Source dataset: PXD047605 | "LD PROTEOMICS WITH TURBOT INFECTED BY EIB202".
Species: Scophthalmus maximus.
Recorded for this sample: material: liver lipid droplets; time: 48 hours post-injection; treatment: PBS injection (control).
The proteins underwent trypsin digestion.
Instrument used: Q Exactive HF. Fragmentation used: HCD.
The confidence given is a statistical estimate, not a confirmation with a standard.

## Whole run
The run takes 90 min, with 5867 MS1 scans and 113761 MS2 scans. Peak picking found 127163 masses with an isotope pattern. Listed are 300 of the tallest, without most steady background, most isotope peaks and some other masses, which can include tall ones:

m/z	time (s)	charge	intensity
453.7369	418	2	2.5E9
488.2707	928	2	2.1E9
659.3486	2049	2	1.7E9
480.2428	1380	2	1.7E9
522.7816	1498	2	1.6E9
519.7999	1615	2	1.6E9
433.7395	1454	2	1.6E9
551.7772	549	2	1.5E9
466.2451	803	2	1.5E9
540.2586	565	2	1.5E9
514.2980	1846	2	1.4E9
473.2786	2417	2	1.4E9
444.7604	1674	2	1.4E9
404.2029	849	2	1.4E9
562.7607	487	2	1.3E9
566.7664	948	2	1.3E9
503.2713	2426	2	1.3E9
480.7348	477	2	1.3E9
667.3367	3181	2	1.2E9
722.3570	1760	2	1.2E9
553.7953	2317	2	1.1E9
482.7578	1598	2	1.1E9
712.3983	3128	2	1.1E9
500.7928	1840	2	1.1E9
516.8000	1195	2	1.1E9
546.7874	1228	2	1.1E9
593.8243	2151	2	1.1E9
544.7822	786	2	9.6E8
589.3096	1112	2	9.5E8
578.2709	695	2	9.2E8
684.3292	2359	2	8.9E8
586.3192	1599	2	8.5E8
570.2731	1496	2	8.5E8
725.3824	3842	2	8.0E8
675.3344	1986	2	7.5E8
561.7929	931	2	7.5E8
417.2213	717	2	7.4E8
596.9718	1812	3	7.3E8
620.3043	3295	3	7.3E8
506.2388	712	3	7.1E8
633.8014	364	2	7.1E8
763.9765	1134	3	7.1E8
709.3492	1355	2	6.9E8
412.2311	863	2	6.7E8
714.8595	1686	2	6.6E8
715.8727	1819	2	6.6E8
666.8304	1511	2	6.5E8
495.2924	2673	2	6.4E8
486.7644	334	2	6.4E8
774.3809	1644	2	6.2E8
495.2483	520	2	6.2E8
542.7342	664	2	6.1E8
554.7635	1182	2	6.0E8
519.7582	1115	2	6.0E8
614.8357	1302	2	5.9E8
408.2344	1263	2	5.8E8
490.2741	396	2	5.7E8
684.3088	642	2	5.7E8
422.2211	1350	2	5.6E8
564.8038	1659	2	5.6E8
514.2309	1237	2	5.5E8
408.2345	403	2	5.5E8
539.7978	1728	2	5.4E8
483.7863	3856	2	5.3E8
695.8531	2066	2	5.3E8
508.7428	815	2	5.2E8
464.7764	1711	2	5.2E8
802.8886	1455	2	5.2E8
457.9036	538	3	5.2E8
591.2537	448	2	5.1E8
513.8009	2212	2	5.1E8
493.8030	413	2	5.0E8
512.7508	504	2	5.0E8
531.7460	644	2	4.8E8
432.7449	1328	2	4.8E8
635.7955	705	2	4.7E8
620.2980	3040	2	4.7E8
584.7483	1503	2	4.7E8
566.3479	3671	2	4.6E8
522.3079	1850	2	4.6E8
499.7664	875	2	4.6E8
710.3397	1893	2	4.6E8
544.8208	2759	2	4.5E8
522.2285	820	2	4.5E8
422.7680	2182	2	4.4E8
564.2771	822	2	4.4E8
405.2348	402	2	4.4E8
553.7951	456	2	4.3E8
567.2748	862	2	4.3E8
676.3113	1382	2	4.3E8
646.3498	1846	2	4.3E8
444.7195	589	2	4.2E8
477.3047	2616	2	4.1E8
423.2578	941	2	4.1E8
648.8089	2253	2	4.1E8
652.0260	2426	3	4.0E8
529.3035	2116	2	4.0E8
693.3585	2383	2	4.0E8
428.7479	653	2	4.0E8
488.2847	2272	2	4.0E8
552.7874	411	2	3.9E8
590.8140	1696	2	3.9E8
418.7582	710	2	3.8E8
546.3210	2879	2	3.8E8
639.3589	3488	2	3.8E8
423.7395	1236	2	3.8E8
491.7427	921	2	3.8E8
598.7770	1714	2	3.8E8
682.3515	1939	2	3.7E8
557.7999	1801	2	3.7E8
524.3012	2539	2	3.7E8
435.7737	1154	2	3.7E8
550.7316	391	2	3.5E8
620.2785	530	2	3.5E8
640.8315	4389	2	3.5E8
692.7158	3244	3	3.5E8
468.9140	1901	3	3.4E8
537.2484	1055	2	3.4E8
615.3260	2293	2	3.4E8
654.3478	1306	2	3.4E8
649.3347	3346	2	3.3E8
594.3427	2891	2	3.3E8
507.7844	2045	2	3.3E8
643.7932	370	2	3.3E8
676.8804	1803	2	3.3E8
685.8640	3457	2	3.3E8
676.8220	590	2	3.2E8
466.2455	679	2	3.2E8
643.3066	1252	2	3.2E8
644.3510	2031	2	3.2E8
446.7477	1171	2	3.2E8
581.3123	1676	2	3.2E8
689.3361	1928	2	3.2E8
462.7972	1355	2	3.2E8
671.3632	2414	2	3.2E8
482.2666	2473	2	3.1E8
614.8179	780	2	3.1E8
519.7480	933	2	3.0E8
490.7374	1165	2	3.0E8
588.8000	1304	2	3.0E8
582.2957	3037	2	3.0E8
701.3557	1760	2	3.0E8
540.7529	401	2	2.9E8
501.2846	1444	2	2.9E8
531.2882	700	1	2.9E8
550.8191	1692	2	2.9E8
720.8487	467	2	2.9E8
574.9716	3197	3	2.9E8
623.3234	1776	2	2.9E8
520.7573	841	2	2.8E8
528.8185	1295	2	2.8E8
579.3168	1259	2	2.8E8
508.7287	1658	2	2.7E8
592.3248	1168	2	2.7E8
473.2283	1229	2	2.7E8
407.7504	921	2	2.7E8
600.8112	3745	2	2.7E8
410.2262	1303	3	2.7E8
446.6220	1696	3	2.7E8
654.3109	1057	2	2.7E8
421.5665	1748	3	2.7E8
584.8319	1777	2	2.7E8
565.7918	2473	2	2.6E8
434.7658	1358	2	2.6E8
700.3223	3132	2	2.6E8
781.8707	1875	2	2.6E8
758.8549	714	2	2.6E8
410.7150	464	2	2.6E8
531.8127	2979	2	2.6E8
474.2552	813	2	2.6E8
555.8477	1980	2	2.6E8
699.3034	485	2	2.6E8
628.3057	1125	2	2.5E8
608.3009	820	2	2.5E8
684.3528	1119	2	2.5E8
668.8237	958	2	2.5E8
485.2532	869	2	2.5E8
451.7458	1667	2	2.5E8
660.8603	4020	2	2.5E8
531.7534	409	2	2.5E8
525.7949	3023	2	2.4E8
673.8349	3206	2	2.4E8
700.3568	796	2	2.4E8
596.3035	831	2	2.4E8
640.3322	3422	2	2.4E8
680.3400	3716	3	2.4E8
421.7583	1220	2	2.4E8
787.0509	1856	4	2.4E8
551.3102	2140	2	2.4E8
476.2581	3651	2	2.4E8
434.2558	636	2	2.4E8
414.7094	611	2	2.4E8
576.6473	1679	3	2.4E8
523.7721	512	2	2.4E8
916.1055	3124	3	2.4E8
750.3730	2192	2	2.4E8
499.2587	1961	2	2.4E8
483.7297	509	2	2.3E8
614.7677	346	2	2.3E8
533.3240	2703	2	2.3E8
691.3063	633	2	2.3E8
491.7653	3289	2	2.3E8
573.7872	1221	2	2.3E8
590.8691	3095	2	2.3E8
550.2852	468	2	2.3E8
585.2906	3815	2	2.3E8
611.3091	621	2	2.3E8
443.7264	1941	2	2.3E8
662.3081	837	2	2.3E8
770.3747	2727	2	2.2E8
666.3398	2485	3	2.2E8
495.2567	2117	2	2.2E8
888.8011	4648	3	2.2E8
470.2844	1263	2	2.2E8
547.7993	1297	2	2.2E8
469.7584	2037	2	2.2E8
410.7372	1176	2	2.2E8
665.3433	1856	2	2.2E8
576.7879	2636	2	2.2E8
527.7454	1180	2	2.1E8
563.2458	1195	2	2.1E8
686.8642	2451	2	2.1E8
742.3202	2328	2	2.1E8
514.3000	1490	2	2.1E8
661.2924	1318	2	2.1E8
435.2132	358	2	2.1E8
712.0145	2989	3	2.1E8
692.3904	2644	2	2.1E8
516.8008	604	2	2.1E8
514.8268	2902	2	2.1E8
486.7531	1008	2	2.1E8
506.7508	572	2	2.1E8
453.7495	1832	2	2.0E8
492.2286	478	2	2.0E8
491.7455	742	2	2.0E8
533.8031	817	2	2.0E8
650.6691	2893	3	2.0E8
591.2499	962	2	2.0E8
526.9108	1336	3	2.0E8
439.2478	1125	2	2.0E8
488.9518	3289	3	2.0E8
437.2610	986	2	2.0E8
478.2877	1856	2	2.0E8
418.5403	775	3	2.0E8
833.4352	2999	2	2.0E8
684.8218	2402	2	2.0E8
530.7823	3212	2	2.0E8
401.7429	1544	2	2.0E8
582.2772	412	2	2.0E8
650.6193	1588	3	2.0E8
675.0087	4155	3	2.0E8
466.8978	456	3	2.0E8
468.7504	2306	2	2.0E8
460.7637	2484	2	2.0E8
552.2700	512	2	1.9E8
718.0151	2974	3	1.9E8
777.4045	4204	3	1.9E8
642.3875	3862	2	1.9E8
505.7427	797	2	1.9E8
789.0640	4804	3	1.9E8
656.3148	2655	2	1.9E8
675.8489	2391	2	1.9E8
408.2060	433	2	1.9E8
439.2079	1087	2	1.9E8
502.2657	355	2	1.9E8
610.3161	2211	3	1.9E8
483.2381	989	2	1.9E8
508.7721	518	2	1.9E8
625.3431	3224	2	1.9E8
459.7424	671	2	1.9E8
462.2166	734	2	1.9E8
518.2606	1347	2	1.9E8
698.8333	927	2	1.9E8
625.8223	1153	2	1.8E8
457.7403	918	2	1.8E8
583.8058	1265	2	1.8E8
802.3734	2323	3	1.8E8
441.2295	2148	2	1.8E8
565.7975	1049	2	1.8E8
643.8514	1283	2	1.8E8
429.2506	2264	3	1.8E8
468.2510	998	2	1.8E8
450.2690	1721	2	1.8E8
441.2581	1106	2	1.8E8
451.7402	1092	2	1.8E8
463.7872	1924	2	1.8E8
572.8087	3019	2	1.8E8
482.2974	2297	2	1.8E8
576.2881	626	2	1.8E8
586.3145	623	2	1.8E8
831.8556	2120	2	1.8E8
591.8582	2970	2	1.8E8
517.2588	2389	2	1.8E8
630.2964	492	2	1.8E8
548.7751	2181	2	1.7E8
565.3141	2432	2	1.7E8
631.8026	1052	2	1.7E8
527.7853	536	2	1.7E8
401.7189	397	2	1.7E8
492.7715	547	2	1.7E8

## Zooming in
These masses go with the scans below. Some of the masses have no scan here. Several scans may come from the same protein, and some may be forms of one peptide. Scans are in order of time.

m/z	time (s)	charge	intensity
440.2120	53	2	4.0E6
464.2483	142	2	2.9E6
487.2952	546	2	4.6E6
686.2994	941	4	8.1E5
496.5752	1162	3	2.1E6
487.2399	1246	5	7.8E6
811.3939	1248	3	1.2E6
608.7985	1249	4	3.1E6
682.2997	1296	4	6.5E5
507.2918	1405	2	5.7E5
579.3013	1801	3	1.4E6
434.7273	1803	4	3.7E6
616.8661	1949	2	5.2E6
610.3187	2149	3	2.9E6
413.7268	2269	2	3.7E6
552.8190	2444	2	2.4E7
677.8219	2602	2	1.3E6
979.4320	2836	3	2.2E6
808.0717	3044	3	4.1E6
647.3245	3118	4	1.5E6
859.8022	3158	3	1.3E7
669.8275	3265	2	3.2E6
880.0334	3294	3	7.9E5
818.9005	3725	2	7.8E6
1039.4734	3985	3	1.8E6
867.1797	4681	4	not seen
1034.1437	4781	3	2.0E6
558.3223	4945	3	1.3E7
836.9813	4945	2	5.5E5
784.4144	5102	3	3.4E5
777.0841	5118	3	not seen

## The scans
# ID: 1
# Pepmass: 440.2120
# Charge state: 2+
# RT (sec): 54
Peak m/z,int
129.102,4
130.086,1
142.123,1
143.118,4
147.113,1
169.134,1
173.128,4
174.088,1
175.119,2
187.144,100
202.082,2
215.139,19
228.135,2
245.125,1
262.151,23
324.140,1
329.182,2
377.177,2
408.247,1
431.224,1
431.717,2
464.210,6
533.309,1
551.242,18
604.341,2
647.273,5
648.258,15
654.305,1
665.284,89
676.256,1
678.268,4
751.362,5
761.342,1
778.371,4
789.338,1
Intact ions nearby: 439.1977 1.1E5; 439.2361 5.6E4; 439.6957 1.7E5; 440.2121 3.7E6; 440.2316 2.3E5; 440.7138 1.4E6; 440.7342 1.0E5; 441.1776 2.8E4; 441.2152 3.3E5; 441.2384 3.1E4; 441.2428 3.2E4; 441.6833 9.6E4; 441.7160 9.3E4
ID: TLNSSDSR
ID confidence: firm
Annotated peaks: internal NS-CO at 174.088, y1 at 175.119, a2 at 187.144, internal NS at 202.082, b2 at 215.139, internal LN at 228.135, y2-NH3 at 245.125, y2 at 262.151, y6-H2O^2 at 324.140, b3 at 329.182, y3 at 377.177, y4 at 464.210, y5 at 551.242, y6-H2O at 647.273, y6-NH3 at 648.258, y6 at 665.284, y7-NH3 at 761.342, y7 at 778.371

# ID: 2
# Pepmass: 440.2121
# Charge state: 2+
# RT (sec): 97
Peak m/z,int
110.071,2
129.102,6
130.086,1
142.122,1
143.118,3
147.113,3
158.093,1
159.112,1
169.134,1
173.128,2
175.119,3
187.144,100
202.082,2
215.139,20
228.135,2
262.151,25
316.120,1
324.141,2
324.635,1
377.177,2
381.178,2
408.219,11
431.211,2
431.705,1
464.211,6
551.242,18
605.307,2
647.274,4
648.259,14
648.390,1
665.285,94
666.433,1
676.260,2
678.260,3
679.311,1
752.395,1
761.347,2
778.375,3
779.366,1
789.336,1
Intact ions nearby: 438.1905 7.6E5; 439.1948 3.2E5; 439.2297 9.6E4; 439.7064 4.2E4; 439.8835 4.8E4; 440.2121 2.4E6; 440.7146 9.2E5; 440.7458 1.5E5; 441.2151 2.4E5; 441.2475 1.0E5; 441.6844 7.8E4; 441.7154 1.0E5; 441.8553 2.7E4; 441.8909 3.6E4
Same precursor as scan 1. Shared peaks include that scan's b2, y1, y2, y3, y4, y5, y6 and y7.
ID: TLNSSDSR
ID confidence: firm
Annotated peaks: y1-NH3 at 158.093, y1 at 175.119, a2 at 187.144, internal NS at 202.082, b2 at 215.139, internal LN at 228.135, y2 at 262.151, y6-H2O^2 at 324.141, y6-NH3^2 at 324.635, y3 at 377.177, y7-NH3^2 at 381.178, p-H2O^2 at 431.211, y4 at 464.211, y5 at 551.242, y6-H2O at 647.274, y6-NH3 at 648.259, y6 at 665.285, y7-NH3 at 761.347, y7 at 778.375

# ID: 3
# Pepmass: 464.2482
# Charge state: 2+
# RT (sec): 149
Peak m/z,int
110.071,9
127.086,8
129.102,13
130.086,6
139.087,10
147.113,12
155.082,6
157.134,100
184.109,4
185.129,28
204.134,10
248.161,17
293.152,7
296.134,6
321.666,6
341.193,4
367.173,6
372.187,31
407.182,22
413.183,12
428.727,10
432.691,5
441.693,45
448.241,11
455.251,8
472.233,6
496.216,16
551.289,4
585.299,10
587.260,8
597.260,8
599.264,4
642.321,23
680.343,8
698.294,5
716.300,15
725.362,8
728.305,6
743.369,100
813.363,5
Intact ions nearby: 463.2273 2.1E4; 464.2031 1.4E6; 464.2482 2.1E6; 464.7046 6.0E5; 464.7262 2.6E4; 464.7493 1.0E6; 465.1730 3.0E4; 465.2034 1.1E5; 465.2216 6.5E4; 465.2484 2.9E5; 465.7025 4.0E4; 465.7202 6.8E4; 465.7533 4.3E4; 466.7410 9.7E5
ID: AITGHAETK
ID confidence: firm
Annotated peaks: immonium H at 110.071, y1-H2O at 129.102, y1-NH3 at 130.086, y1 at 147.113, a2 at 157.134, b2 at 185.129, y2 at 248.161, y5^2 at 293.152, internal TGH at 296.134, y6^2 at 321.666, internal TGHA at 367.173, y7^2 at 372.187, y8^2 at 428.727, y4 at 448.241, b6 at 551.289, y5 at 585.299, y6 at 642.321, b7 at 680.343, y7-H2O at 725.362, y7 at 743.369

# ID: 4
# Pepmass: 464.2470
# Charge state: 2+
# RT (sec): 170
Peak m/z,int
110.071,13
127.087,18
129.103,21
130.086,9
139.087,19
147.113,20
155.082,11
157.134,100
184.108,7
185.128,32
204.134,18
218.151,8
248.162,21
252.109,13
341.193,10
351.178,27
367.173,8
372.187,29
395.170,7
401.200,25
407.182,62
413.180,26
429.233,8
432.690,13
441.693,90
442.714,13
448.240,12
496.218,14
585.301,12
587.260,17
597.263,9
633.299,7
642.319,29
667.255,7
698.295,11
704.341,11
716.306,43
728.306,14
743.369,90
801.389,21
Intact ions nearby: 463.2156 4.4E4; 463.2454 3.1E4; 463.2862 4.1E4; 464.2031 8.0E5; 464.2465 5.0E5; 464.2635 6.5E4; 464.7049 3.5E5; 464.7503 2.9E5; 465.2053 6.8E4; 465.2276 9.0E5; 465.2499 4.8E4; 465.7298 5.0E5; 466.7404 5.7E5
Same precursor as scan 3 and at about the same time. The peaks in common include scan 3's b2, y1, y2, y4, y5, y6, y7 and y7^2.
ID: AITGHAETK
ID confidence: firm
Annotated peaks: immonium H at 110.071, y1-H2O at 129.103, y1-NH3 at 130.086, y1 at 147.113, a2 at 157.134, b2 at 185.128, y2 at 248.162, internal TGHA at 367.173, y7^2 at 372.187, internal GHAE at 395.170, y4 at 448.240, y5 at 585.301, y6 at 642.319, y7 at 743.369

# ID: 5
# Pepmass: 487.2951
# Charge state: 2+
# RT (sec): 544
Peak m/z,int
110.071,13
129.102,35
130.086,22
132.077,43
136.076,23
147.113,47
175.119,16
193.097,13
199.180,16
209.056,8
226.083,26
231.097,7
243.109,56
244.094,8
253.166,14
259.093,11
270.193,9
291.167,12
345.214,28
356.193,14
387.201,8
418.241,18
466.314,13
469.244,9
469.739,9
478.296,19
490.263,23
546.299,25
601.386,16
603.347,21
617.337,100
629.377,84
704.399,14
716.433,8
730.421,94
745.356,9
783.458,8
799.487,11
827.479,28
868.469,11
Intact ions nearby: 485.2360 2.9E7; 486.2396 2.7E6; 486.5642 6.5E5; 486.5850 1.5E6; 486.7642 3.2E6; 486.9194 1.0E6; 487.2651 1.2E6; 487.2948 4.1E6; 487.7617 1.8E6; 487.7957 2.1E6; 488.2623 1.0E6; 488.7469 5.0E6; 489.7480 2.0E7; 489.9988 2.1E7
ID: LRPVYPTK
ID confidence: good
Annotated peaks: y1-H2O at 129.102, y1-NH3 at 130.086, immonium Y at 136.076, y1 at 147.113, b2-NH3 at 253.166, b2 at 270.193, y3 at 345.214, b4 at 466.314, y4-H2O at 490.263, a5 at 601.386, b5 at 629.377, y6 at 704.399, a7 at 799.487, b7 at 827.479

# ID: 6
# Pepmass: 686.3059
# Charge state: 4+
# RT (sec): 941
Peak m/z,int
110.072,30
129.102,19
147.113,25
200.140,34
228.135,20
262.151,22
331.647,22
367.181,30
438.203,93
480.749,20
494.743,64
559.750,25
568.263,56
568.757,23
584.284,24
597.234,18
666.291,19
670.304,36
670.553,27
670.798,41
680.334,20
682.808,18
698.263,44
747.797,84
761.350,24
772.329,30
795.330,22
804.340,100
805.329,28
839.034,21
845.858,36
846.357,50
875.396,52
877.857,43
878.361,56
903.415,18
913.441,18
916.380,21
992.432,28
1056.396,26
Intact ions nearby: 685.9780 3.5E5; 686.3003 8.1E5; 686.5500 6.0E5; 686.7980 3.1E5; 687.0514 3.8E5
ID: NLHHC[+57.0215]VNLM[+15.9949]IVSDHGM[+15.9949]EEASC[+57.0215]EK
ID confidence: good
Annotated peaks: immonium H at 110.072, y1-H2O at 129.102, y1 at 147.113, a2 at 200.140, b2 at 228.135, b5^2 at 331.647, b7^2 at 438.203, b8^2 at 494.743, b9-NH3^2 at 559.750, b9^2 at 568.263, y10^2 at 597.234, p-CH4SO^4 at 670.304, p-CH4SO^4 M+1 at 670.553, p-CH4SO^4 M+2 at 670.798, y12^2 at 698.263, y13^2 at 747.797, b6 at 761.350, y14-H2O^2 at 795.330, y14^2 at 804.340, y15-CH4SO^2 at 845.858, y15-CH4SO^2 M+1 at 846.357, b7 at 875.396, y15^2 at 877.857, y15^2 M+1 at 878.361, y9 at 1056.396

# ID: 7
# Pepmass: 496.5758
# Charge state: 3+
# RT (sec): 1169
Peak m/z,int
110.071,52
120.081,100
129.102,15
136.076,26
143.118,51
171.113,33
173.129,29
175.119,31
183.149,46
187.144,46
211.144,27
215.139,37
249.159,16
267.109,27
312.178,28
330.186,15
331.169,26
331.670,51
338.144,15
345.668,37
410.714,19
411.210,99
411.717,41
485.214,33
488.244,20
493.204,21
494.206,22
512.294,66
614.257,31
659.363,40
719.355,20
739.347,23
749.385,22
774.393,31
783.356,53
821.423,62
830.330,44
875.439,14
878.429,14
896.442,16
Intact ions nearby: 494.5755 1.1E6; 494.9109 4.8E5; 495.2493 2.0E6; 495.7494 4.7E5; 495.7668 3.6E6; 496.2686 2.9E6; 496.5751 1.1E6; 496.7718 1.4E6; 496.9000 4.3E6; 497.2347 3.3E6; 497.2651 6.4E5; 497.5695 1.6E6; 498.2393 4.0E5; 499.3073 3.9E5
ID: TLYLEEPDASGHR
ID confidence: tentative
Annotated peaks: immonium H at 110.071, immonium Y at 136.076, y1 at 175.119, a2 at 187.144, b2 at 215.139, y2 at 312.178, y7 at 739.347

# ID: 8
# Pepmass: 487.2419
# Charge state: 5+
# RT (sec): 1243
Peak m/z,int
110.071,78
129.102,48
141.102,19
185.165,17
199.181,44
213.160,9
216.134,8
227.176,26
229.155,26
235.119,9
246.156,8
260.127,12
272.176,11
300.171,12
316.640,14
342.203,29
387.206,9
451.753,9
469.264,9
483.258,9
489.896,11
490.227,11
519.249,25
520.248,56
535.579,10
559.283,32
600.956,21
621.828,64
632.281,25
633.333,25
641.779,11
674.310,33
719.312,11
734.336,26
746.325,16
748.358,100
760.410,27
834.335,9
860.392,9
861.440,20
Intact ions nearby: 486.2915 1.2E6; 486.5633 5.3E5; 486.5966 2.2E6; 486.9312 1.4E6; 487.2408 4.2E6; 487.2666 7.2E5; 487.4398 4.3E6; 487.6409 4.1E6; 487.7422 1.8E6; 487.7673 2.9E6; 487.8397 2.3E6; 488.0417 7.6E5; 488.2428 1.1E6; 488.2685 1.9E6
ID: HPFHLPVHPAQLSHDSPC[+57.0215]EAR
ID confidence: good
Annotated peaks: immonium H at 110.071, b2 at 235.119, y2 at 246.156, b4^2 at 260.127, y5^2 at 316.640, b8^2 at 483.258, y13^3 at 489.896, y13^3 M+1 at 490.227, b4 at 519.249, y14^3 at 535.579, y16^3 at 600.956, y5 at 632.281, y11-NH3^2 at 641.779, y6 at 719.312, y13^2 at 734.336, y7 at 834.335

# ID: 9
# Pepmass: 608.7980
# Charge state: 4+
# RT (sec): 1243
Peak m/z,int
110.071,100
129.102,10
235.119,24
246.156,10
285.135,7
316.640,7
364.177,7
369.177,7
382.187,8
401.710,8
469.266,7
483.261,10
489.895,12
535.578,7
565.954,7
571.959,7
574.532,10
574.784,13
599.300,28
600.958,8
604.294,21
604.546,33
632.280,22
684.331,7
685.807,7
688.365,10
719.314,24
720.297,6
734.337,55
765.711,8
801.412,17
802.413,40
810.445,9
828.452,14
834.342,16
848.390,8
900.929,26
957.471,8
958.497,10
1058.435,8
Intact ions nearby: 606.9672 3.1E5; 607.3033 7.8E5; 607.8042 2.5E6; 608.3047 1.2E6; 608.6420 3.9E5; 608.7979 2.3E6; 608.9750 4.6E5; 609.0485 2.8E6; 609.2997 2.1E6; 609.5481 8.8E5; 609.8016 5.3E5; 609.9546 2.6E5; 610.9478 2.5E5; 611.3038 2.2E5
Same neutral mass as scan 8, at another charge and at about the same time. The peaks in common include scan 8's y2, y5, y5^2, y6, y7, y13^2, y13^3 and y14^3.
ID: HPFHLPVHPAQLSHDSPC[+57.0215]EAR
ID confidence: firm
Annotated peaks: immonium H at 110.071, b2 at 235.119, y2 at 246.156, internal FH at 285.135, y5^2 at 316.640, b3-H2O at 364.177, b3 at 382.187, b8^2 at 483.261, y13^3 at 489.895, y14^3 at 535.578, b15^3 at 571.959, y20^4 at 574.532, y20^4 M+1 at 574.784, p-H2O^4 at 604.294, p-NH3^4 at 604.546, y5 at 632.280, y18^3 at 684.331, y12^2 at 685.807, y6 at 719.314, y13^2 at 734.337, y20^3 at 765.711, b7-H2O at 810.445, b7 at 828.452, y7 at 834.342, y16^2 at 900.929, y17^2 at 957.471, y9 at 1058.435

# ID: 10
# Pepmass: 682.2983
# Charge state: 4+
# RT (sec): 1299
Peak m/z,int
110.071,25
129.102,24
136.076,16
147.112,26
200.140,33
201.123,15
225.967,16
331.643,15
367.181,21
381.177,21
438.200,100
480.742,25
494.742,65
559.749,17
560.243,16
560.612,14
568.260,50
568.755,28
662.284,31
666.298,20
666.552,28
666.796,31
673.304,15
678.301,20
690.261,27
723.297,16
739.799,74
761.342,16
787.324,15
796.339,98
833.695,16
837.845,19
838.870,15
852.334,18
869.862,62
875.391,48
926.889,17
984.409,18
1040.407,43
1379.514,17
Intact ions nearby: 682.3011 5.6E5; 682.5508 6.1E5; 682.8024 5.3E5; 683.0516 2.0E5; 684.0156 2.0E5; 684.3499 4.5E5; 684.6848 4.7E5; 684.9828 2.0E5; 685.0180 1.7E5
Against scan 6, the neutral mass is about 16.03 Da lighter. Shared peaks include scan 6's b5^2, b6, b7, b7^2, b8^2, b9^2 and y1. Shifted by that mass, divided by the ion's charge: scan 6's y12^2 to 690.261, y13^2 to 739.799, y14^2 to 796.339.
ID: NLHHC[+57.0215]VNLM[+15.9949]IVSDHGMEEASC[+57.0215]EK
ID confidence: firm
Annotated peaks: immonium H at 110.071, y1-H2O at 129.102, y1 at 147.112, a2 at 200.140, b5^2 at 331.643, b6^2 at 381.177, b7^2 at 438.200, b8^2 at 494.742, b9-NH3^2 at 559.749, b9^2 at 568.260, b5 at 662.284, p-CH4SO^4 at 666.298, p-CH4SO^4 M+1 at 666.552, y12^2 at 690.261, y6 at 723.297, y13^2 at 739.799, b6 at 761.342, y14-H2O^2 at 787.324, y14^2 at 796.339, y21^3 at 833.695, y7 at 852.334, y15^2 at 869.862, b7 at 875.391, y9 at 1040.407, y12 at 1379.514

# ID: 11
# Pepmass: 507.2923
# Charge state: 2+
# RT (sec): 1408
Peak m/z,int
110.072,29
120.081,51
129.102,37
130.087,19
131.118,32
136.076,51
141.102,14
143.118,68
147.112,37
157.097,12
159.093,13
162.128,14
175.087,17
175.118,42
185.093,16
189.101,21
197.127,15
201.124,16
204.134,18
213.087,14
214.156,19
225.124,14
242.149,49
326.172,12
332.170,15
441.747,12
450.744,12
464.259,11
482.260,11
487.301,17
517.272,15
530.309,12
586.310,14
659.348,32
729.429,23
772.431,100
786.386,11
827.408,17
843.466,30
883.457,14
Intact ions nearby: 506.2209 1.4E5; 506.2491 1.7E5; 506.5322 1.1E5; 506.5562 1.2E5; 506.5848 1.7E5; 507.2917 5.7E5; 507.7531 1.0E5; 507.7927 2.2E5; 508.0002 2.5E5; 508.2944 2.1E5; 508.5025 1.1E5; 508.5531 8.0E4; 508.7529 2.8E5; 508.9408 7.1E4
ID: LQLENAGLR
ID confidence: good
Annotated peaks: y1 at 175.118, a2 at 214.156, b2-NH3 at 225.124, b2 at 242.149, y8-H2O^2 at 441.747, y8^2 at 450.744, y5 at 530.309, y6 at 659.348, y7 at 772.431, y8-NH3 at 883.457

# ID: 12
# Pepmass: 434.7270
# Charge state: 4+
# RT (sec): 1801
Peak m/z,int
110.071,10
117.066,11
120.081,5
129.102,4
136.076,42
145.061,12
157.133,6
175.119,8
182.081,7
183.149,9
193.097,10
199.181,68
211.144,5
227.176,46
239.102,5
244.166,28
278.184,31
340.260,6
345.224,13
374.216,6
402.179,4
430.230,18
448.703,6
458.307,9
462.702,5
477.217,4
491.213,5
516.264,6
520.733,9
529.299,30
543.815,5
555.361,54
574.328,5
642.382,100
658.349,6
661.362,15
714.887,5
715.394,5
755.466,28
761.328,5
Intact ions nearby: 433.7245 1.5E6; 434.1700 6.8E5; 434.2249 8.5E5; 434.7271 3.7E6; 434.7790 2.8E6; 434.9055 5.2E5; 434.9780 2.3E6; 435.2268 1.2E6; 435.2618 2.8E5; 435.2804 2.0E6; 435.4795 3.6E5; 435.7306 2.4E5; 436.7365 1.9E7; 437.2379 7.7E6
ID: SGYLNDHGSHLPIIGR
ID confidence: firm
Annotated peaks: immonium H at 110.071, a2 at 117.066, immonium Y at 136.076, b2 at 145.061, y1 at 175.119, y5^2 at 278.184, y3 at 345.224, p-H2O^4 at 430.230, y4 at 458.307, y10^2 at 543.815, y5 at 555.361, y12^2 at 658.349, y13^2 at 714.887, y13^2 M+1 at 715.394

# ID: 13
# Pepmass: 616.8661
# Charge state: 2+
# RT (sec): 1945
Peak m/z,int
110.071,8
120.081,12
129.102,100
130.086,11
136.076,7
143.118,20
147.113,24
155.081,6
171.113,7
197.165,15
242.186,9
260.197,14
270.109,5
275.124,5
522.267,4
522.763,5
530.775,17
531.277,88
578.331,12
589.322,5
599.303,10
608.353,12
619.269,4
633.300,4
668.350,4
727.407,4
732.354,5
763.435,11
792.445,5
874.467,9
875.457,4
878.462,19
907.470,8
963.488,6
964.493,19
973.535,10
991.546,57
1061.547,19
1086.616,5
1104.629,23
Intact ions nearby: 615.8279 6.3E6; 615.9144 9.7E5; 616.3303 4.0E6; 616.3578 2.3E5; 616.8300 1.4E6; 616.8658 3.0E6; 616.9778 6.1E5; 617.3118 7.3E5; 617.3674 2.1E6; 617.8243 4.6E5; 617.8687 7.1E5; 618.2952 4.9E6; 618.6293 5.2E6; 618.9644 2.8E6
ID: KIIDEQFVLK
ID confidence: firm
Annotated peaks: immonium F at 120.081, y1-H2O at 129.102, y1-NH3 at 130.086, y1 at 147.113, b2 at 242.186, y2 at 260.197, p-NH3^2 at 608.353, y6 at 763.435, b7 at 874.467, y7 at 878.462, b8 at 973.535, y8 at 991.546, b9 at 1086.616, y9 at 1104.629

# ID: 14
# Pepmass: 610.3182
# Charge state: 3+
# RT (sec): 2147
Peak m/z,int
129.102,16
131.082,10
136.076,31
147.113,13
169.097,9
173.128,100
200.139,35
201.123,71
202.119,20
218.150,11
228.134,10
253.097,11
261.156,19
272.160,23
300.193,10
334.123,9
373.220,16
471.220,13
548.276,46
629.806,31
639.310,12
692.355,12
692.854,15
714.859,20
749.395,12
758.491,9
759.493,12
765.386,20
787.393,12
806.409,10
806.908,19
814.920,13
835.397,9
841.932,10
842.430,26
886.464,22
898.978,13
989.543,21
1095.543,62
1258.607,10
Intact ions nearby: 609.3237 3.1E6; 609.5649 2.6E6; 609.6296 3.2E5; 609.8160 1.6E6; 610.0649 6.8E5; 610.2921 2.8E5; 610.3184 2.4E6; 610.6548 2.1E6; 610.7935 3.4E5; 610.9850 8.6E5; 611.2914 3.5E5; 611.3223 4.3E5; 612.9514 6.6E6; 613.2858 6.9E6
ID: SIVTGLYPESHGIVDNK
ID confidence: good
Annotated peaks: y1-H2O at 129.102, y2^2 at 131.082, immonium Y at 136.076, y1 at 147.113, a2 at 173.128, b2 at 201.123, y2 at 261.156, internal TGL at 272.160, b3 at 300.193, y10^2 at 548.276, y11^2 at 629.806, y13^2 at 714.859, y14^2 at 765.386, y15-NH3^2 at 806.409, y15-NH3^2 M+1 at 806.908, y15^2 at 814.920, b16^2 at 841.932, y10 at 1095.543, y11 at 1258.607

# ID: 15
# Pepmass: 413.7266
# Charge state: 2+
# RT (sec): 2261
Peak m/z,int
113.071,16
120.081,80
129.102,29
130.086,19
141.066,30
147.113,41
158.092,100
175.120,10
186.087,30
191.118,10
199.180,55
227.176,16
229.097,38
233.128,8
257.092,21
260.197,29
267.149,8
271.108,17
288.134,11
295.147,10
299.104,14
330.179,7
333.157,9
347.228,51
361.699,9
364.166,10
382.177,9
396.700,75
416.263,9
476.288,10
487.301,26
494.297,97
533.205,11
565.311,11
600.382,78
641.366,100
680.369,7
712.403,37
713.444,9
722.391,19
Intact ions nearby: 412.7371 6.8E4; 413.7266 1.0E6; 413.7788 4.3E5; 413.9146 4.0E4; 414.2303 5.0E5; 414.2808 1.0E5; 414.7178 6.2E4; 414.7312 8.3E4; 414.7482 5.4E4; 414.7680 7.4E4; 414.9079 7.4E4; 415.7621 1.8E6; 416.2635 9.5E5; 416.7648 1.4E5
ID: NAFFSLK
ID confidence: firm
Annotated peaks: immonium F at 120.081, y1-H2O at 129.102, y1-NH3 at 130.086, y1 at 147.113, a2 at 158.092, b2 at 186.087, y2 at 260.197, internal FF-CO at 267.149, internal FF at 295.147, b3 at 333.157, y3 at 347.228, internal FFS-H2O at 364.166, internal FFS at 382.177, y4-H2O at 476.288, y4 at 494.297, y5 at 641.366, y6 at 712.403

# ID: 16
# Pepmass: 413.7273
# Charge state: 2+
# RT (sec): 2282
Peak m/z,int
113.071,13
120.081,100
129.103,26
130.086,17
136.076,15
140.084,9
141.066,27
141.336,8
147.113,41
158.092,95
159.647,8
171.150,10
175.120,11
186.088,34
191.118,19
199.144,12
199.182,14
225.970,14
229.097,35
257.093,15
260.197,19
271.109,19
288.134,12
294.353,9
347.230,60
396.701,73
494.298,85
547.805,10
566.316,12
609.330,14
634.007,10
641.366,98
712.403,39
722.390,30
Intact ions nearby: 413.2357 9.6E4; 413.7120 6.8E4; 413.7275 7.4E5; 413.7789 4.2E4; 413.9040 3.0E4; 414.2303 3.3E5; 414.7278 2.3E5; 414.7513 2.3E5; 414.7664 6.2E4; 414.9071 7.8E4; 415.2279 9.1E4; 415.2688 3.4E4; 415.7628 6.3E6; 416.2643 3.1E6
The same precursor as scan 15 and at about the same time. Recurring here: scan 15's b2, y1, y2, y3, y4, y5 and y6.
ID: NAFFSLK
ID confidence: firm
Annotated peaks: immonium F at 120.081, y1-H2O at 129.103, y1-NH3 at 130.086, y1 at 147.113, a2 at 158.092, b2 at 186.088, y2 at 260.197, y3 at 347.230, y4 at 494.298, y5 at 641.366, y6 at 712.403

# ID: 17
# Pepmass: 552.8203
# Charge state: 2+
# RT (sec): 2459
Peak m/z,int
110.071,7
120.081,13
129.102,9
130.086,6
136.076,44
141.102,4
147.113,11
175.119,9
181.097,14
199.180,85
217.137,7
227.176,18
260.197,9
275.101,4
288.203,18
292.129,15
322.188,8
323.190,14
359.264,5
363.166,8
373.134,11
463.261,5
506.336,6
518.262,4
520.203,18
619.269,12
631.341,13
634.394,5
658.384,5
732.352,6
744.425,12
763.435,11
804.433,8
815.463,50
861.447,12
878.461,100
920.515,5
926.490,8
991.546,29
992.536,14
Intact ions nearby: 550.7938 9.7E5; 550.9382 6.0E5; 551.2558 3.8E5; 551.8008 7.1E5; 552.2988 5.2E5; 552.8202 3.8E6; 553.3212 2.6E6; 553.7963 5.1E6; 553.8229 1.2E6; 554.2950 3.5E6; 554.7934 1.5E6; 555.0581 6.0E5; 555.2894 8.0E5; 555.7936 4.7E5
Compared with scan 13, the neutral mass is about 128.09 Da lighter. Recurring here: that scan's y1, y2, y6, y7 and y8.
ID: IIDEQFVLK
ID confidence: firm
Annotated peaks: immonium F at 120.081, y1-H2O at 129.102, y1-NH3 at 130.086, y1 at 147.113, a2 at 199.180, b2 at 227.176, y2 at 260.197, y3 at 359.264, internal DEQ at 373.134, y4 at 506.336, internal DEQF at 520.203, y5 at 634.394, y6 at 763.435, y7 at 878.461, y8 at 991.546
Likely also present: YQAILDDLR/2 at m/z 553.79, with y1 at 175.119, y2 at 288.203, b2 at 292.129, b3 at 363.166, y5 at 631.341, y6 at 744.425, y7 at 815.463

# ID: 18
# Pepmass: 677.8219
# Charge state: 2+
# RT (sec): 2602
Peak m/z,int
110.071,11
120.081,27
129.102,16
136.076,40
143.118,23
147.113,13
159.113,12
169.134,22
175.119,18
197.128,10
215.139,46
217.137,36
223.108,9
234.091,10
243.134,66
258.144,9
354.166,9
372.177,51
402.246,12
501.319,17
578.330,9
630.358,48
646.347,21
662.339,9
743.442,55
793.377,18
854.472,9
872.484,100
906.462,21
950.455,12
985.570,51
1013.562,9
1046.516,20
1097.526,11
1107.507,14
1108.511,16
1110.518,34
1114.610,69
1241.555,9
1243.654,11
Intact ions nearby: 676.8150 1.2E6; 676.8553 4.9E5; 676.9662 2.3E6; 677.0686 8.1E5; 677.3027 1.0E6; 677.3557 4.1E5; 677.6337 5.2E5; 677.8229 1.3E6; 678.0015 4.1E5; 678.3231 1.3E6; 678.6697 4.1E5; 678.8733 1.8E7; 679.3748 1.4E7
ID: IMGM[+15.9949]LMDGLTEK
ID confidence: good
Annotated peaks: y1-H2O at 129.102, y1 at 147.113, a2 at 217.137, y2-H2O at 258.144, y6 at 662.339, y7 at 793.377, y8 at 906.462, y10-CH4SO at 1046.516, y10 at 1110.518, y11 at 1241.555

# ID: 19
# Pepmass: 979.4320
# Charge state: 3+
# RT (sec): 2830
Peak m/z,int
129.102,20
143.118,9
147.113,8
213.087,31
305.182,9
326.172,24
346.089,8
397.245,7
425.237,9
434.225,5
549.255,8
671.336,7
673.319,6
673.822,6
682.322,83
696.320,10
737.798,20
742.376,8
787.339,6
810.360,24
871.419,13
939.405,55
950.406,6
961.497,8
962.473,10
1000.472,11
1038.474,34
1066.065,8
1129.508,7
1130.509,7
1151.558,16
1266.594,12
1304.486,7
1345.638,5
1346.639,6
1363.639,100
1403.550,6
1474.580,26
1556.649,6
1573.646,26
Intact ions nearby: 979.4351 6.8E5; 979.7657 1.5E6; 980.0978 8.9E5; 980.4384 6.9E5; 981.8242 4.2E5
ID: AVKEENAEEEDDDVPDLVENFDEASK
ID confidence: firm
Annotated peaks: y1-H2O at 129.102, a2 at 143.118, y1 at 147.113, internal PD at 213.087, y3 at 305.182, internal PDL at 326.172, internal DDD at 346.089, internal VPDL at 425.237, y4 at 434.225, y5 at 549.255, b6 at 671.336, y12-H2O^2 at 673.319, y12-H2O^2 M+1 at 673.822, y12^2 at 682.322, y6 at 696.320, b13^2 at 737.798, b7 at 742.376, y7 at 810.360, b8 at 871.419, y8 at 939.405, y9 at 1038.474, b10 at 1129.508, b10 M+1 at 1130.509, y10 at 1151.558, y11 at 1266.594, y12-H2O at 1345.638, y12-H2O M+1 at 1346.639, y12 at 1363.639, b13 at 1474.580, b14 at 1573.646

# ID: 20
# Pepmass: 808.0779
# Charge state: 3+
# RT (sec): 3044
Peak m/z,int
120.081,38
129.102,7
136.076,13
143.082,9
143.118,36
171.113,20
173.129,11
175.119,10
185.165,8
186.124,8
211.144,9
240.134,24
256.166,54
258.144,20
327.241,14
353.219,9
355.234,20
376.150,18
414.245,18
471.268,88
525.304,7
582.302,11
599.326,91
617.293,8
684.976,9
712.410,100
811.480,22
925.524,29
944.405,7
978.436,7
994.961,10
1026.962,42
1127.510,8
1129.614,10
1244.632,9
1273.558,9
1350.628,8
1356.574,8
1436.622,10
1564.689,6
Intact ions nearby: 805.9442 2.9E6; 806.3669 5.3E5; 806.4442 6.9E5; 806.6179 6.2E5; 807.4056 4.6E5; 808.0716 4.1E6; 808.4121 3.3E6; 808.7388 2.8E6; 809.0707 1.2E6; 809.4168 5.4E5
ID: AALVSTYQENTDGFNVIQGPAAR
ID confidence: good
Annotated peaks: immonium F at 120.081, immonium Y at 136.076, b2 at 143.082, y1 at 175.119, internal PAA at 240.134, b3 at 256.166, a4 at 327.241, b4 at 355.234, y4 at 414.245, y5 at 471.268, b6-H2O at 525.304, y6-NH3 at 582.302, y6 at 599.326, y7 at 712.410, y8 at 811.480, y9 at 925.524, y11 at 1129.614, y12 at 1244.632, b13 at 1350.628
Likely also present: AVSLPYDIQYTDIDYM[+15.9949]EDKK/3 at m/z 808.38, with b2 at 171.113, b3 at 258.144, y7 at 944.405, y10 at 1273.558, y11 at 1436.622, y12 at 1564.689

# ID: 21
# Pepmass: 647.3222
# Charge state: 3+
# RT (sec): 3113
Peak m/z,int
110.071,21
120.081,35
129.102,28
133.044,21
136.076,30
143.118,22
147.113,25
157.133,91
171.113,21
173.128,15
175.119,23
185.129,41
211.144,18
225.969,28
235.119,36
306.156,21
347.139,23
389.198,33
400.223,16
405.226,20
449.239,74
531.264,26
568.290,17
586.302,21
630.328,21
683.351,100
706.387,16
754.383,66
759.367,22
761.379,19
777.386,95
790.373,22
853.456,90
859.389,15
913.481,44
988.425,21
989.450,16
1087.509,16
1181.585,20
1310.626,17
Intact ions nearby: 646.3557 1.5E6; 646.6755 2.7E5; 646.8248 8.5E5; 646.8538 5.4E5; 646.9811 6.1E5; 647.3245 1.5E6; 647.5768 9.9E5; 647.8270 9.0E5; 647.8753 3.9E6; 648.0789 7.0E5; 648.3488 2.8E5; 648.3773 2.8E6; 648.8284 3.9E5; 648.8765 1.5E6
ID: AISGAMVEN[+0.9840]GGVVAPHPLGY
ID confidence: good
Annotated peaks: immonium H at 110.071, immonium Y at 136.076, internal VA-CO at 143.118, a2 at 157.133, internal VA at 171.113, b2 at 185.129, internal PL at 211.144, internal PH at 235.119, internal APH at 306.156, internal SGAM at 347.139, b5 at 400.223, internal VAPH at 405.226, y4 at 449.239, b6 at 531.264, y5 at 586.302, b7 at 630.328, y6 at 683.351, y7 at 754.383, b8 at 759.367, y8 at 853.456, b11 at 988.425, b12 at 1087.509, y12 at 1181.585, y13 at 1310.626

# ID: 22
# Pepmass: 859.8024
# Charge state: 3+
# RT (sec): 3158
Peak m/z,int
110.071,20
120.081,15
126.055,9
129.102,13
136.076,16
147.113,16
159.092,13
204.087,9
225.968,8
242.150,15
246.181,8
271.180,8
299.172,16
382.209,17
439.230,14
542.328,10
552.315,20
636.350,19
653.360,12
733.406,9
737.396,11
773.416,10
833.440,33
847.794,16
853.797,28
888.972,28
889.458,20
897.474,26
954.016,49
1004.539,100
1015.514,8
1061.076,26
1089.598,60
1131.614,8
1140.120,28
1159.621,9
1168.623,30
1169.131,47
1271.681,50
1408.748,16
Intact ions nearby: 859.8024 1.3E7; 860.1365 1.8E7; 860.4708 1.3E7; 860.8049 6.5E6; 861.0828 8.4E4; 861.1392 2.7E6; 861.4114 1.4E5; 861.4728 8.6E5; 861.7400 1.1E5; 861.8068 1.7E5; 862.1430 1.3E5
ID: AGLGTGLTLQGTVHPELAQSGELTVK
ID confidence: firm
Annotated peaks: immonium H at 110.071, y1-H2O at 129.102, y1 at 147.113, b3 at 242.150, y2 at 246.181, b4 at 299.172, b5-H2O at 382.209, b6-H2O at 439.230, b7-H2O at 552.315, y12^2 at 636.350, b8-H2O at 653.360, y7 at 733.406, y16^2 at 833.440, p-H2O^3 at 853.797, y17-NH3^2 at 888.972, y17^2 at 897.474, y18^2 at 954.016, y19^2 at 1004.539, y20^2 at 1061.076, y21^2 at 1089.598, y22-NH3^2 at 1131.614, y22^2 at 1140.120, y23-H2O^2 at 1159.621, y23^2 at 1168.623, y23^2 M+1 at 1169.131, y12 at 1271.681, y13 at 1408.748

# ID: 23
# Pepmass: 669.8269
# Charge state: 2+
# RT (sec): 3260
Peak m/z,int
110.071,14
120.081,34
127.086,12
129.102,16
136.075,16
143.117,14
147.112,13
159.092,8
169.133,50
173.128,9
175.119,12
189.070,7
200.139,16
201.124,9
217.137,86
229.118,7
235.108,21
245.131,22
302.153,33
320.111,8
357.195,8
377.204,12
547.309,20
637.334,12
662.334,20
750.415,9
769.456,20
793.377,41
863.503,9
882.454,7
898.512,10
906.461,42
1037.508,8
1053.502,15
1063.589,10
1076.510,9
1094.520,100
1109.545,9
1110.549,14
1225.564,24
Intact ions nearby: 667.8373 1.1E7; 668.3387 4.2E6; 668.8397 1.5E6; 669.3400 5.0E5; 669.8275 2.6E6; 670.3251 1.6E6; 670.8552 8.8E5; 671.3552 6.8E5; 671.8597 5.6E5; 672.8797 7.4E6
Relative to scan 18, this peptide measures about 15.99 Da lighter. Recurring here: scan 18's y1, y6, y7 and y8. Shifted by that mass: that scan's y10 to 1094.520, y11 to 1225.564.
ID: IMGMLMDGLTEK
ID confidence: firm
Annotated peaks: y1-H2O at 129.102, y1 at 147.112, internal MG at 189.070, a2 at 217.137, b2 at 245.131, b3 at 302.153, internal MGM at 320.111, y3 at 377.204, y5 at 547.309, y6 at 662.334, y7 at 793.377, y8 at 906.461, y9 at 1037.508, y10-H2O at 1076.510, y10 at 1094.520, y11 at 1225.564

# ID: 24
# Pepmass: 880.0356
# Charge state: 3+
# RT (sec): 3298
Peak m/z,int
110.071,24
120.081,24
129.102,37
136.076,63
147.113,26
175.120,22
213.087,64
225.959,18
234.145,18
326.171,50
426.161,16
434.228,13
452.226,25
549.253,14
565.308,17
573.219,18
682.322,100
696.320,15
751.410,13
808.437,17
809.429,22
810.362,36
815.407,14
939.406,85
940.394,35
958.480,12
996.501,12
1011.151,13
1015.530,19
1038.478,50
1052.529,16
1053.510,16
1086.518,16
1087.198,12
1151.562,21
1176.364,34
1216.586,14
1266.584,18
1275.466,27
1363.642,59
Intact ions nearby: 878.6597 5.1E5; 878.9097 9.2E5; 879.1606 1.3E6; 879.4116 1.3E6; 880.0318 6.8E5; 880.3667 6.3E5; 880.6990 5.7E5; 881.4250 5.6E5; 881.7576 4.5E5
Relative to scan 19, this peptide measures about 298.19 Da lighter. Shared peaks include that scan's y6, y7, y8, y9, y10, y11, y12 and y12^2. Shifted by that mass: that scan's b8 to 573.219 (b5 here), b13 to 1176.364 (b10 here), b14 to 1275.466 (b11 here).
ID: EENAEEEDDDVPDLVENFDEASK
ID confidence: firm
Annotated peaks: immonium F at 120.081, y1-H2O at 129.102, y1 at 147.113, internal PD at 213.087, y2 at 234.145, internal PDL at 326.171, b4-H2O at 426.161, y4 at 434.228, y5 at 549.253, b5 at 573.219, y12^2 at 682.322, y6 at 696.320, y7 at 810.362, y8 at 939.406, y9 at 1038.478, y10 at 1151.562, b10 at 1176.364, y11 at 1266.584, b11 at 1275.466, y12 at 1363.642
Likely also present: KPPTFGDASIIASEM[+15.9949]INC[+57.0215]GYEYDQGSVIYNR/4 at m/z 878.66, with y1 at 175.120, y3 at 452.226, y4 at 565.308, y6 at 751.410, y7 at 808.437

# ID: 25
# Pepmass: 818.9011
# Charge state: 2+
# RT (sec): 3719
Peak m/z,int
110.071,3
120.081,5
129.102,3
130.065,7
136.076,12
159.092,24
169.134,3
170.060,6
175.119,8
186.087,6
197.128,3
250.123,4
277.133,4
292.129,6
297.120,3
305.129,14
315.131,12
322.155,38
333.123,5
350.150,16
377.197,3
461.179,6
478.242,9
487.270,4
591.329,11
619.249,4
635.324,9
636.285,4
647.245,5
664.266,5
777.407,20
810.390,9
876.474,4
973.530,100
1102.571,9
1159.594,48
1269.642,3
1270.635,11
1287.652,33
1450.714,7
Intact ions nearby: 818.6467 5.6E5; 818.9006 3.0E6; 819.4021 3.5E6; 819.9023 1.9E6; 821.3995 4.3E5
ID: WYQGEPVWITAMR
ID confidence: firm
Annotated peaks: immonium Y at 136.076, immonium W at 159.092, internal PV-CO at 169.134, y1 at 175.119, internal QG at 186.087, internal PV at 197.128, internal YQ at 292.129, internal QGE-H2O at 297.120, internal QGE at 315.131, a2 at 322.155, b2 at 350.150, y3 at 377.197, b3-NH3 at 461.179, y4 at 478.242, y8^2 at 487.270, y5 at 591.329, y11-H2O^2 at 635.324, b5-NH3 at 647.245, b5 at 664.266, y6 at 777.407, p-NH3^2 at 810.390, y7 at 876.474, y8 at 973.530, y9 at 1102.571, y10 at 1159.594, y11-H2O at 1269.642, y11-NH3 at 1270.635, y11 at 1287.652, y12 at 1450.714

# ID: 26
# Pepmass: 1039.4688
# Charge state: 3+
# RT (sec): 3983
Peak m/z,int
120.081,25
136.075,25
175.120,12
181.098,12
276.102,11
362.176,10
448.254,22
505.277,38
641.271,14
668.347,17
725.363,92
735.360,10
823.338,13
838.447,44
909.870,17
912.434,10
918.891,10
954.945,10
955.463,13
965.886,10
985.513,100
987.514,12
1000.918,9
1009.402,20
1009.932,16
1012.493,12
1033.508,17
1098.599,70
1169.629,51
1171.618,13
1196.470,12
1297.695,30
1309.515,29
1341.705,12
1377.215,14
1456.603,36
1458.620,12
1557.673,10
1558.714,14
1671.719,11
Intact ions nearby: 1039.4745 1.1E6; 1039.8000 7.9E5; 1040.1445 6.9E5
ID: YC[+57.0215]TGGFHGSDNLFTNM[+15.9949]QAIFIGYGPGFK via the M+1 peak
ID confidence: fair
Alternatives: YC[+57.0215]TGGFHGSDNLFTN[+0.9840]M[+15.9949]QAIFIGYGPGFK, speculative
The 1 Da shift has two readings: isotope or deamidation.
Annotated peaks (top candidate): immonium F at 120.081, immonium Y at 136.075, internal M[+15.9949]Q at 276.102, y4 at 448.254, y5 at 505.277, y6 at 668.347, y7 at 725.363, y8 at 838.447, b16^2 at 909.870, y9 at 985.513, b18-NH3^2 at 1000.918, b18^2 at 1009.402, y10 at 1098.599, y11 at 1169.629, y12 at 1297.695, b12 at 1309.515, b13 at 1456.603, b14 at 1557.673, b15 at 1671.719

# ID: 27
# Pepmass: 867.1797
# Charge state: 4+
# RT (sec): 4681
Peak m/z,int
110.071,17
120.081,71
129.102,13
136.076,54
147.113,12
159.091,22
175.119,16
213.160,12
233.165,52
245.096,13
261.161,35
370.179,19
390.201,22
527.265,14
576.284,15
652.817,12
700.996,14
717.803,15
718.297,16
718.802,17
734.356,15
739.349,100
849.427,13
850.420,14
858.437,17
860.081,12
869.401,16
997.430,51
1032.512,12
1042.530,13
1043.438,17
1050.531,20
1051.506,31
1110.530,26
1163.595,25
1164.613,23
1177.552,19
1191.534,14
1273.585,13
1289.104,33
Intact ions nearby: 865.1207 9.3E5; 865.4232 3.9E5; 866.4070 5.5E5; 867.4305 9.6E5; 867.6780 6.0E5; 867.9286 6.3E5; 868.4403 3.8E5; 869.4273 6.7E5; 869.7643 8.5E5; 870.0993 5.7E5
ID: LFEWLSLPQGERPDFYTLYLEEPDASGHR
ID confidence: good
Annotated peaks: immonium H at 110.071, immonium F at 120.081, immonium Y at 136.076, immonium W at 159.091, y1 at 175.119, a2 at 233.165, b2 at 261.161, y7^2 at 370.179, b3 at 390.201, y5 at 527.265, b4 at 576.284, y7 at 739.349, y9 at 997.430, y10 at 1110.530, y11 at 1273.585, y22^2 at 1289.104

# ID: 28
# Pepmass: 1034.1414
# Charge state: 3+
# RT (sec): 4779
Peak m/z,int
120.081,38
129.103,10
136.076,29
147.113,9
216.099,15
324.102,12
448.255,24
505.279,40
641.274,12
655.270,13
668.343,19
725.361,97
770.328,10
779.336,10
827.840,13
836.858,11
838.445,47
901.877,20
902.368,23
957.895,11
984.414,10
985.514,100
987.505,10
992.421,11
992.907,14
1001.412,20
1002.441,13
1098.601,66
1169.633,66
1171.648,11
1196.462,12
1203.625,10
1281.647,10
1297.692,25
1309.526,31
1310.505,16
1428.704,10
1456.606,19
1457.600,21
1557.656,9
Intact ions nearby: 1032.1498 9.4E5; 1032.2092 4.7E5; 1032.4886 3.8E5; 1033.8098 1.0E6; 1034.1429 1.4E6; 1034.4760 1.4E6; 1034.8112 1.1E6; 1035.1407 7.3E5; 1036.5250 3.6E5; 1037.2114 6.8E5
ID: YC[+57.0215]TGGFHGSDNLFTNMQAIFIGYGPGFK via the M+1 peak
ID confidence: firm
Annotated peaks: immonium F at 120.081, y1-H2O at 129.103, immonium Y at 136.076, y1 at 147.113, internal TN at 216.099, b2 at 324.102, y4 at 448.255, y5 at 505.279, b12^2 at 655.270, y6 at 668.343, y7 at 725.361, b14-H2O^2 at 770.328, b14^2 at 779.336, b15-NH3^2 at 827.840, y8 at 838.445, b16^2 at 901.877, y9 at 985.514, b18-H2O^2 at 992.421, b18-NH3^2 at 992.907, b18^2 at 1001.412, y10 at 1098.601, y11 at 1169.633, b11 at 1196.462, y12 at 1297.692, b12 at 1309.526, b13 at 1456.606, b13 M+1 at 1457.600, b14 at 1557.656

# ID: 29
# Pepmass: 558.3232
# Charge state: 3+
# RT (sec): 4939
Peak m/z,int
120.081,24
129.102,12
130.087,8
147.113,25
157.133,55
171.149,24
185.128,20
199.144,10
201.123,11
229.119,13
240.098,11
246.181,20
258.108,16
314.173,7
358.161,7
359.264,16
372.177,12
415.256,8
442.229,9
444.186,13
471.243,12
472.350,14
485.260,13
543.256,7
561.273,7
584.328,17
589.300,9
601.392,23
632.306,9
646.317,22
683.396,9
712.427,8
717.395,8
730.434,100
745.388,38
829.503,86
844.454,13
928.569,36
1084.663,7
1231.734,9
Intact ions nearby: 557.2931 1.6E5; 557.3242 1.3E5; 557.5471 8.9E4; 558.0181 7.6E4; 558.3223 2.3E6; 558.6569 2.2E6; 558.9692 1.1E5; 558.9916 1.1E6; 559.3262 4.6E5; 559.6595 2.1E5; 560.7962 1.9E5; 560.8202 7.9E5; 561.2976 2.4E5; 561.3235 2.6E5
ID: AIEQFGVVVEELLVK
ID confidence: firm
Annotated peaks: immonium F at 120.081, y1-H2O at 129.102, y1-NH3 at 130.087, y1 at 147.113, a2 at 157.133, internal VV-CO at 171.149, b2 at 185.128, internal VV at 199.144, internal VE-CO at 201.123, internal VE at 229.119, internal EQ-H2O at 240.098, y2 at 246.181, internal EQ at 258.108, b3 at 314.173, internal VEE at 358.161, y3 at 359.264, internal EEL at 372.177, y7^2 at 415.256, b4 at 442.229, internal VEEL at 471.243, y4 at 472.350, internal EELL at 485.260, b5 at 589.300, y5 at 601.392, b6 at 646.317, y6-H2O at 712.427, a7 at 717.395, y6 at 730.434, b7 at 745.388, y7 at 829.503, b8 at 844.454, y8 at 928.569, y10 at 1084.663, y11 at 1231.734

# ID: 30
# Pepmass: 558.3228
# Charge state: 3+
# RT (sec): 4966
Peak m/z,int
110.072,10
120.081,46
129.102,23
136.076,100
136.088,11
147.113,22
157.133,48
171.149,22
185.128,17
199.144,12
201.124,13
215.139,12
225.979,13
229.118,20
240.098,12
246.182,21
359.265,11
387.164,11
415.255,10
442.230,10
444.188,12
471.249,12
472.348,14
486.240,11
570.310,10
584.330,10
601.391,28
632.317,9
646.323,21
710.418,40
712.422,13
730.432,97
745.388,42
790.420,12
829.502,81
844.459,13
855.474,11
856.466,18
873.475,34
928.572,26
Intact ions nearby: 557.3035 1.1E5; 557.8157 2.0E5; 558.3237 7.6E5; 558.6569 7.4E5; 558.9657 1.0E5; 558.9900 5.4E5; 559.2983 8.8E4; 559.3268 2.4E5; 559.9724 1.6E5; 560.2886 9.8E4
Same precursor as scan 29 and at about the same time. The peaks in common include scan 29's y2, y3, y4, y5, y6, y7, y7^2 and y8.
ID: AIEQFGVVVEELLVK
ID confidence: firm
Annotated peaks: immonium F at 120.081, y1-H2O at 129.102, y1 at 147.113, a2 at 157.133, internal VV-CO at 171.149, b2 at 185.128, internal VV at 199.144, internal VE-CO at 201.124, internal VE at 229.118, y2 at 246.182, y3 at 359.265, y7^2 at 415.255, b4 at 442.230, internal VEEL at 471.249, y4 at 472.348, y5 at 601.391, b6 at 646.323, y6-H2O at 712.422, y6 at 730.432, b7 at 745.388, y7 at 829.502, b8 at 844.459, y8 at 928.572

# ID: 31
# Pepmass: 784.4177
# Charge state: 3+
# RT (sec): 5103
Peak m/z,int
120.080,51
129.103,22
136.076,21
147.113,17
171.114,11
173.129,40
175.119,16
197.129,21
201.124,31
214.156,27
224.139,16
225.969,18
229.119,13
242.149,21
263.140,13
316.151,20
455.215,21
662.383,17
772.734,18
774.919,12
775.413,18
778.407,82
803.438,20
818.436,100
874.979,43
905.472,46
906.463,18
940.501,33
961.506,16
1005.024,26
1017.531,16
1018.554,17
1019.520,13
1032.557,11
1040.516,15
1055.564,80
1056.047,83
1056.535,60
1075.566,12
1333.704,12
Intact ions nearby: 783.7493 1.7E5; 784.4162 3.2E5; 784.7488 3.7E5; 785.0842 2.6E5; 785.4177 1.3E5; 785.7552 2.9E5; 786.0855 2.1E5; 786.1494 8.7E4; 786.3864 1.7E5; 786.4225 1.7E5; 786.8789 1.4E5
ID: no peptide assigned

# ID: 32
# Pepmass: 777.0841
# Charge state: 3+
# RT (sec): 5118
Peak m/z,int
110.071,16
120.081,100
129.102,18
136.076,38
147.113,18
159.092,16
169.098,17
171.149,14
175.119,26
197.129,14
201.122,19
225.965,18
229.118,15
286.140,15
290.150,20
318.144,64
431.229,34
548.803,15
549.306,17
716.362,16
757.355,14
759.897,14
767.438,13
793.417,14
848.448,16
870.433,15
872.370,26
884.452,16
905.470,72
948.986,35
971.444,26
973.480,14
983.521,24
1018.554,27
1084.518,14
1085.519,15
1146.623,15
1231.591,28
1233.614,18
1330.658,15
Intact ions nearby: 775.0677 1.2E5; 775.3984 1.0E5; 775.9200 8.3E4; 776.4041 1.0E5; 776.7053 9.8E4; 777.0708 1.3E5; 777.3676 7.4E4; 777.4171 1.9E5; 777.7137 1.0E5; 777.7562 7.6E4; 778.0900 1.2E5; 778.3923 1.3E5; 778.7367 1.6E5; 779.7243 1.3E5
ID: QLTEMLPGILSQLGADSLSSLR
ID confidence: good
Annotated peaks: y1 at 175.119, b6 at 716.362, y8 at 848.448, b8 at 870.433, y9 at 905.470, b9 at 983.521, y10 at 1018.554, y11 at 1146.623

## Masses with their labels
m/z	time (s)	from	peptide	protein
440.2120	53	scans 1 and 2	TLNSSDSR	Very long-chain specific acyl-CoA dehydrogenase, mitochondrial (A0A2U9B0Z0)
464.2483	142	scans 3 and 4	AITGHAETK	Transcription factor BTF3 (A0A2U9BIH5)
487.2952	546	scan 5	LRPVYPTK	Putative ectonucleotide pyrophosphatase/phosphodiesterase family member 1-like (A0A2U9CX14)
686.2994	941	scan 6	NLHHC[+57.0215]VNLM[+15.9949]IVSDHGM[+15.9949]EEASC[+57.0215]EK	Putative ectonucleotide pyrophosphatase/phosphodiesterase family member 1-like (A0A2U9CX14)
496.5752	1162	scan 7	TLYLEEPDASGHR (uncertain)	Putative ectonucleotide pyrophosphatase/phosphodiesterase family member 1-like (A0A2U9CX14), if the peptide is right
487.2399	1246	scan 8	HPFHLPVHPAQLSHDSPC[+57.0215]EAR	Putative ectonucleotide pyrophosphatase/phosphodiesterase family member 1-like (A0A2U9CX14)
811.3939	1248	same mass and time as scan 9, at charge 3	HPFHLPVHPAQLSHDSPC[+57.0215]EAR	Putative ectonucleotide pyrophosphatase/phosphodiesterase family member 1-like (A0A2U9CX14)
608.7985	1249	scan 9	HPFHLPVHPAQLSHDSPC[+57.0215]EAR	Putative ectonucleotide pyrophosphatase/phosphodiesterase family member 1-like (A0A2U9CX14)
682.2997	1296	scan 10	NLHHC[+57.0215]VNLM[+15.9949]IVSDHGMEEASC[+57.0215]EK	Putative ectonucleotide pyrophosphatase/phosphodiesterase family member 1-like (A0A2U9CX14)
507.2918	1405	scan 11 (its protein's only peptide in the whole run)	LQLENAGLR	eef2kmt (rests on one peptide)
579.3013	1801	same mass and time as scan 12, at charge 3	SGYLNDHGSHLPIIGR	Putative ectonucleotide pyrophosphatase/phosphodiesterase family member 1-like (A0A2U9CX14)
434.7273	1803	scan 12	SGYLNDHGSHLPIIGR	Putative ectonucleotide pyrophosphatase/phosphodiesterase family member 1-like (A0A2U9CX14)
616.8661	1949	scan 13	KIIDEQFVLK	Very long-chain specific acyl-CoA dehydrogenase, mitochondrial (A0A2U9B0Z0)
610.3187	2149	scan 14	SIVTGLYPESHGIVDNK	Putative ectonucleotide pyrophosphatase/phosphodiesterase family member 1-like (A0A2U9CX14)
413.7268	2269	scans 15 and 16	NAFFSLK	Putative ectonucleotide pyrophosphatase/phosphodiesterase family member 1-like (A0A2U9CX14)
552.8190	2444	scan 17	IIDEQFVLK	Very long-chain specific acyl-CoA dehydrogenase, mitochondrial (A0A2U9B0Z0)
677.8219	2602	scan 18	IMGM[+15.9949]LMDGLTEK	Putative ectonucleotide pyrophosphatase/phosphodiesterase family member 1-like (A0A2U9CX14)
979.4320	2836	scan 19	AVKEENAEEEDDDVPDLVENFDEASK	Transcription factor BTF3 (A0A2U9BIH5)
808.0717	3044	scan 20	AALVSTYQENTDGFNVIQGPAAR	Putative ectonucleotide pyrophosphatase/phosphodiesterase family member 1-like (A0A2U9CX14)
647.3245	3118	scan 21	AISGAMVEN[+0.9840]GGVVAPHPLGY	Very long-chain specific acyl-CoA dehydrogenase, mitochondrial (A0A2U9B0Z0)
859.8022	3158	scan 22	AGLGTGLTLQGTVHPELAQSGELTVK	Very long-chain specific acyl-CoA dehydrogenase, mitochondrial (A0A2U9B0Z0)
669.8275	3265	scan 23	IMGMLMDGLTEK	Putative ectonucleotide pyrophosphatase/phosphodiesterase family member 1-like (A0A2U9CX14)
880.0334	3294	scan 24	EENAEEEDDDVPDLVENFDEASK	Transcription factor BTF3 (A0A2U9BIH5)
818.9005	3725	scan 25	WYQGEPVWITAMR	Putative ectonucleotide pyrophosphatase/phosphodiesterase family member 1-like (A0A2U9CX14)
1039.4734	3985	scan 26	YC[+57.0215]TGGFHGSDNLFTNM[+15.9949]QAIFIGYGPGFK via the M+1 peak (uncertain)	Putative ectonucleotide pyrophosphatase/phosphodiesterase family member 1-like (A0A2U9CX14)
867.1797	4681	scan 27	LFEWLSLPQGERPDFYTLYLEEPDASGHR	Putative ectonucleotide pyrophosphatase/phosphodiesterase family member 1-like (A0A2U9CX14)
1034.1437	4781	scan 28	YC[+57.0215]TGGFHGSDNLFTNMQAIFIGYGPGFK via the M+1 peak	Putative ectonucleotide pyrophosphatase/phosphodiesterase family member 1-like (A0A2U9CX14)
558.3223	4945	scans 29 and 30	AIEQFGVVVEELLVK	Very long-chain specific acyl-CoA dehydrogenase, mitochondrial (A0A2U9B0Z0)
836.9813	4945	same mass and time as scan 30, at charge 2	AIEQFGVVVEELLVK	Very long-chain specific acyl-CoA dehydrogenase, mitochondrial (A0A2U9B0Z0)
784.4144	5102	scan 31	no label	-
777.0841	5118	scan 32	QLTEMLPGILSQLGADSLSSLR	Transcription factor BTF3 (A0A2U9BIH5)

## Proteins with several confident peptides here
- Scans 1, 2, 13, 17, 21, 22, 29 and 30: 6 peptides of Very long-chain specific acyl-CoA dehydrogenase, mitochondrial (SMAX5B_001441, A0A2U9B0Z0). These scans cover residues 516-556, 560-569, 623-630 and 638-657 of its 657 residues.
- Scans 3, 4, 19, 24 and 32: 4 peptides of Transcription factor BTF3 (SMAX5B_006076, A0A2U9BIH5). These scans cover residues 126-156 and 171-196 of its 200 residues.
- Scans 5, 6, 8, 9, 10, 12, 14, 15, 16, 18, 20, 23, 25, 26, 27 and 28: 11 peptides of Putative ectonucleotide pyrophosphatase/phosphodiesterase family member 1-like (SMAX5B_019623, A0A2U9CX14). These scans cover residues 45-60, 71-78, 85-101, 108-114, 123-135, 176-204, 222-279, 352-379 and 420-440 of its 737 residues. Scan 7 may belong here too.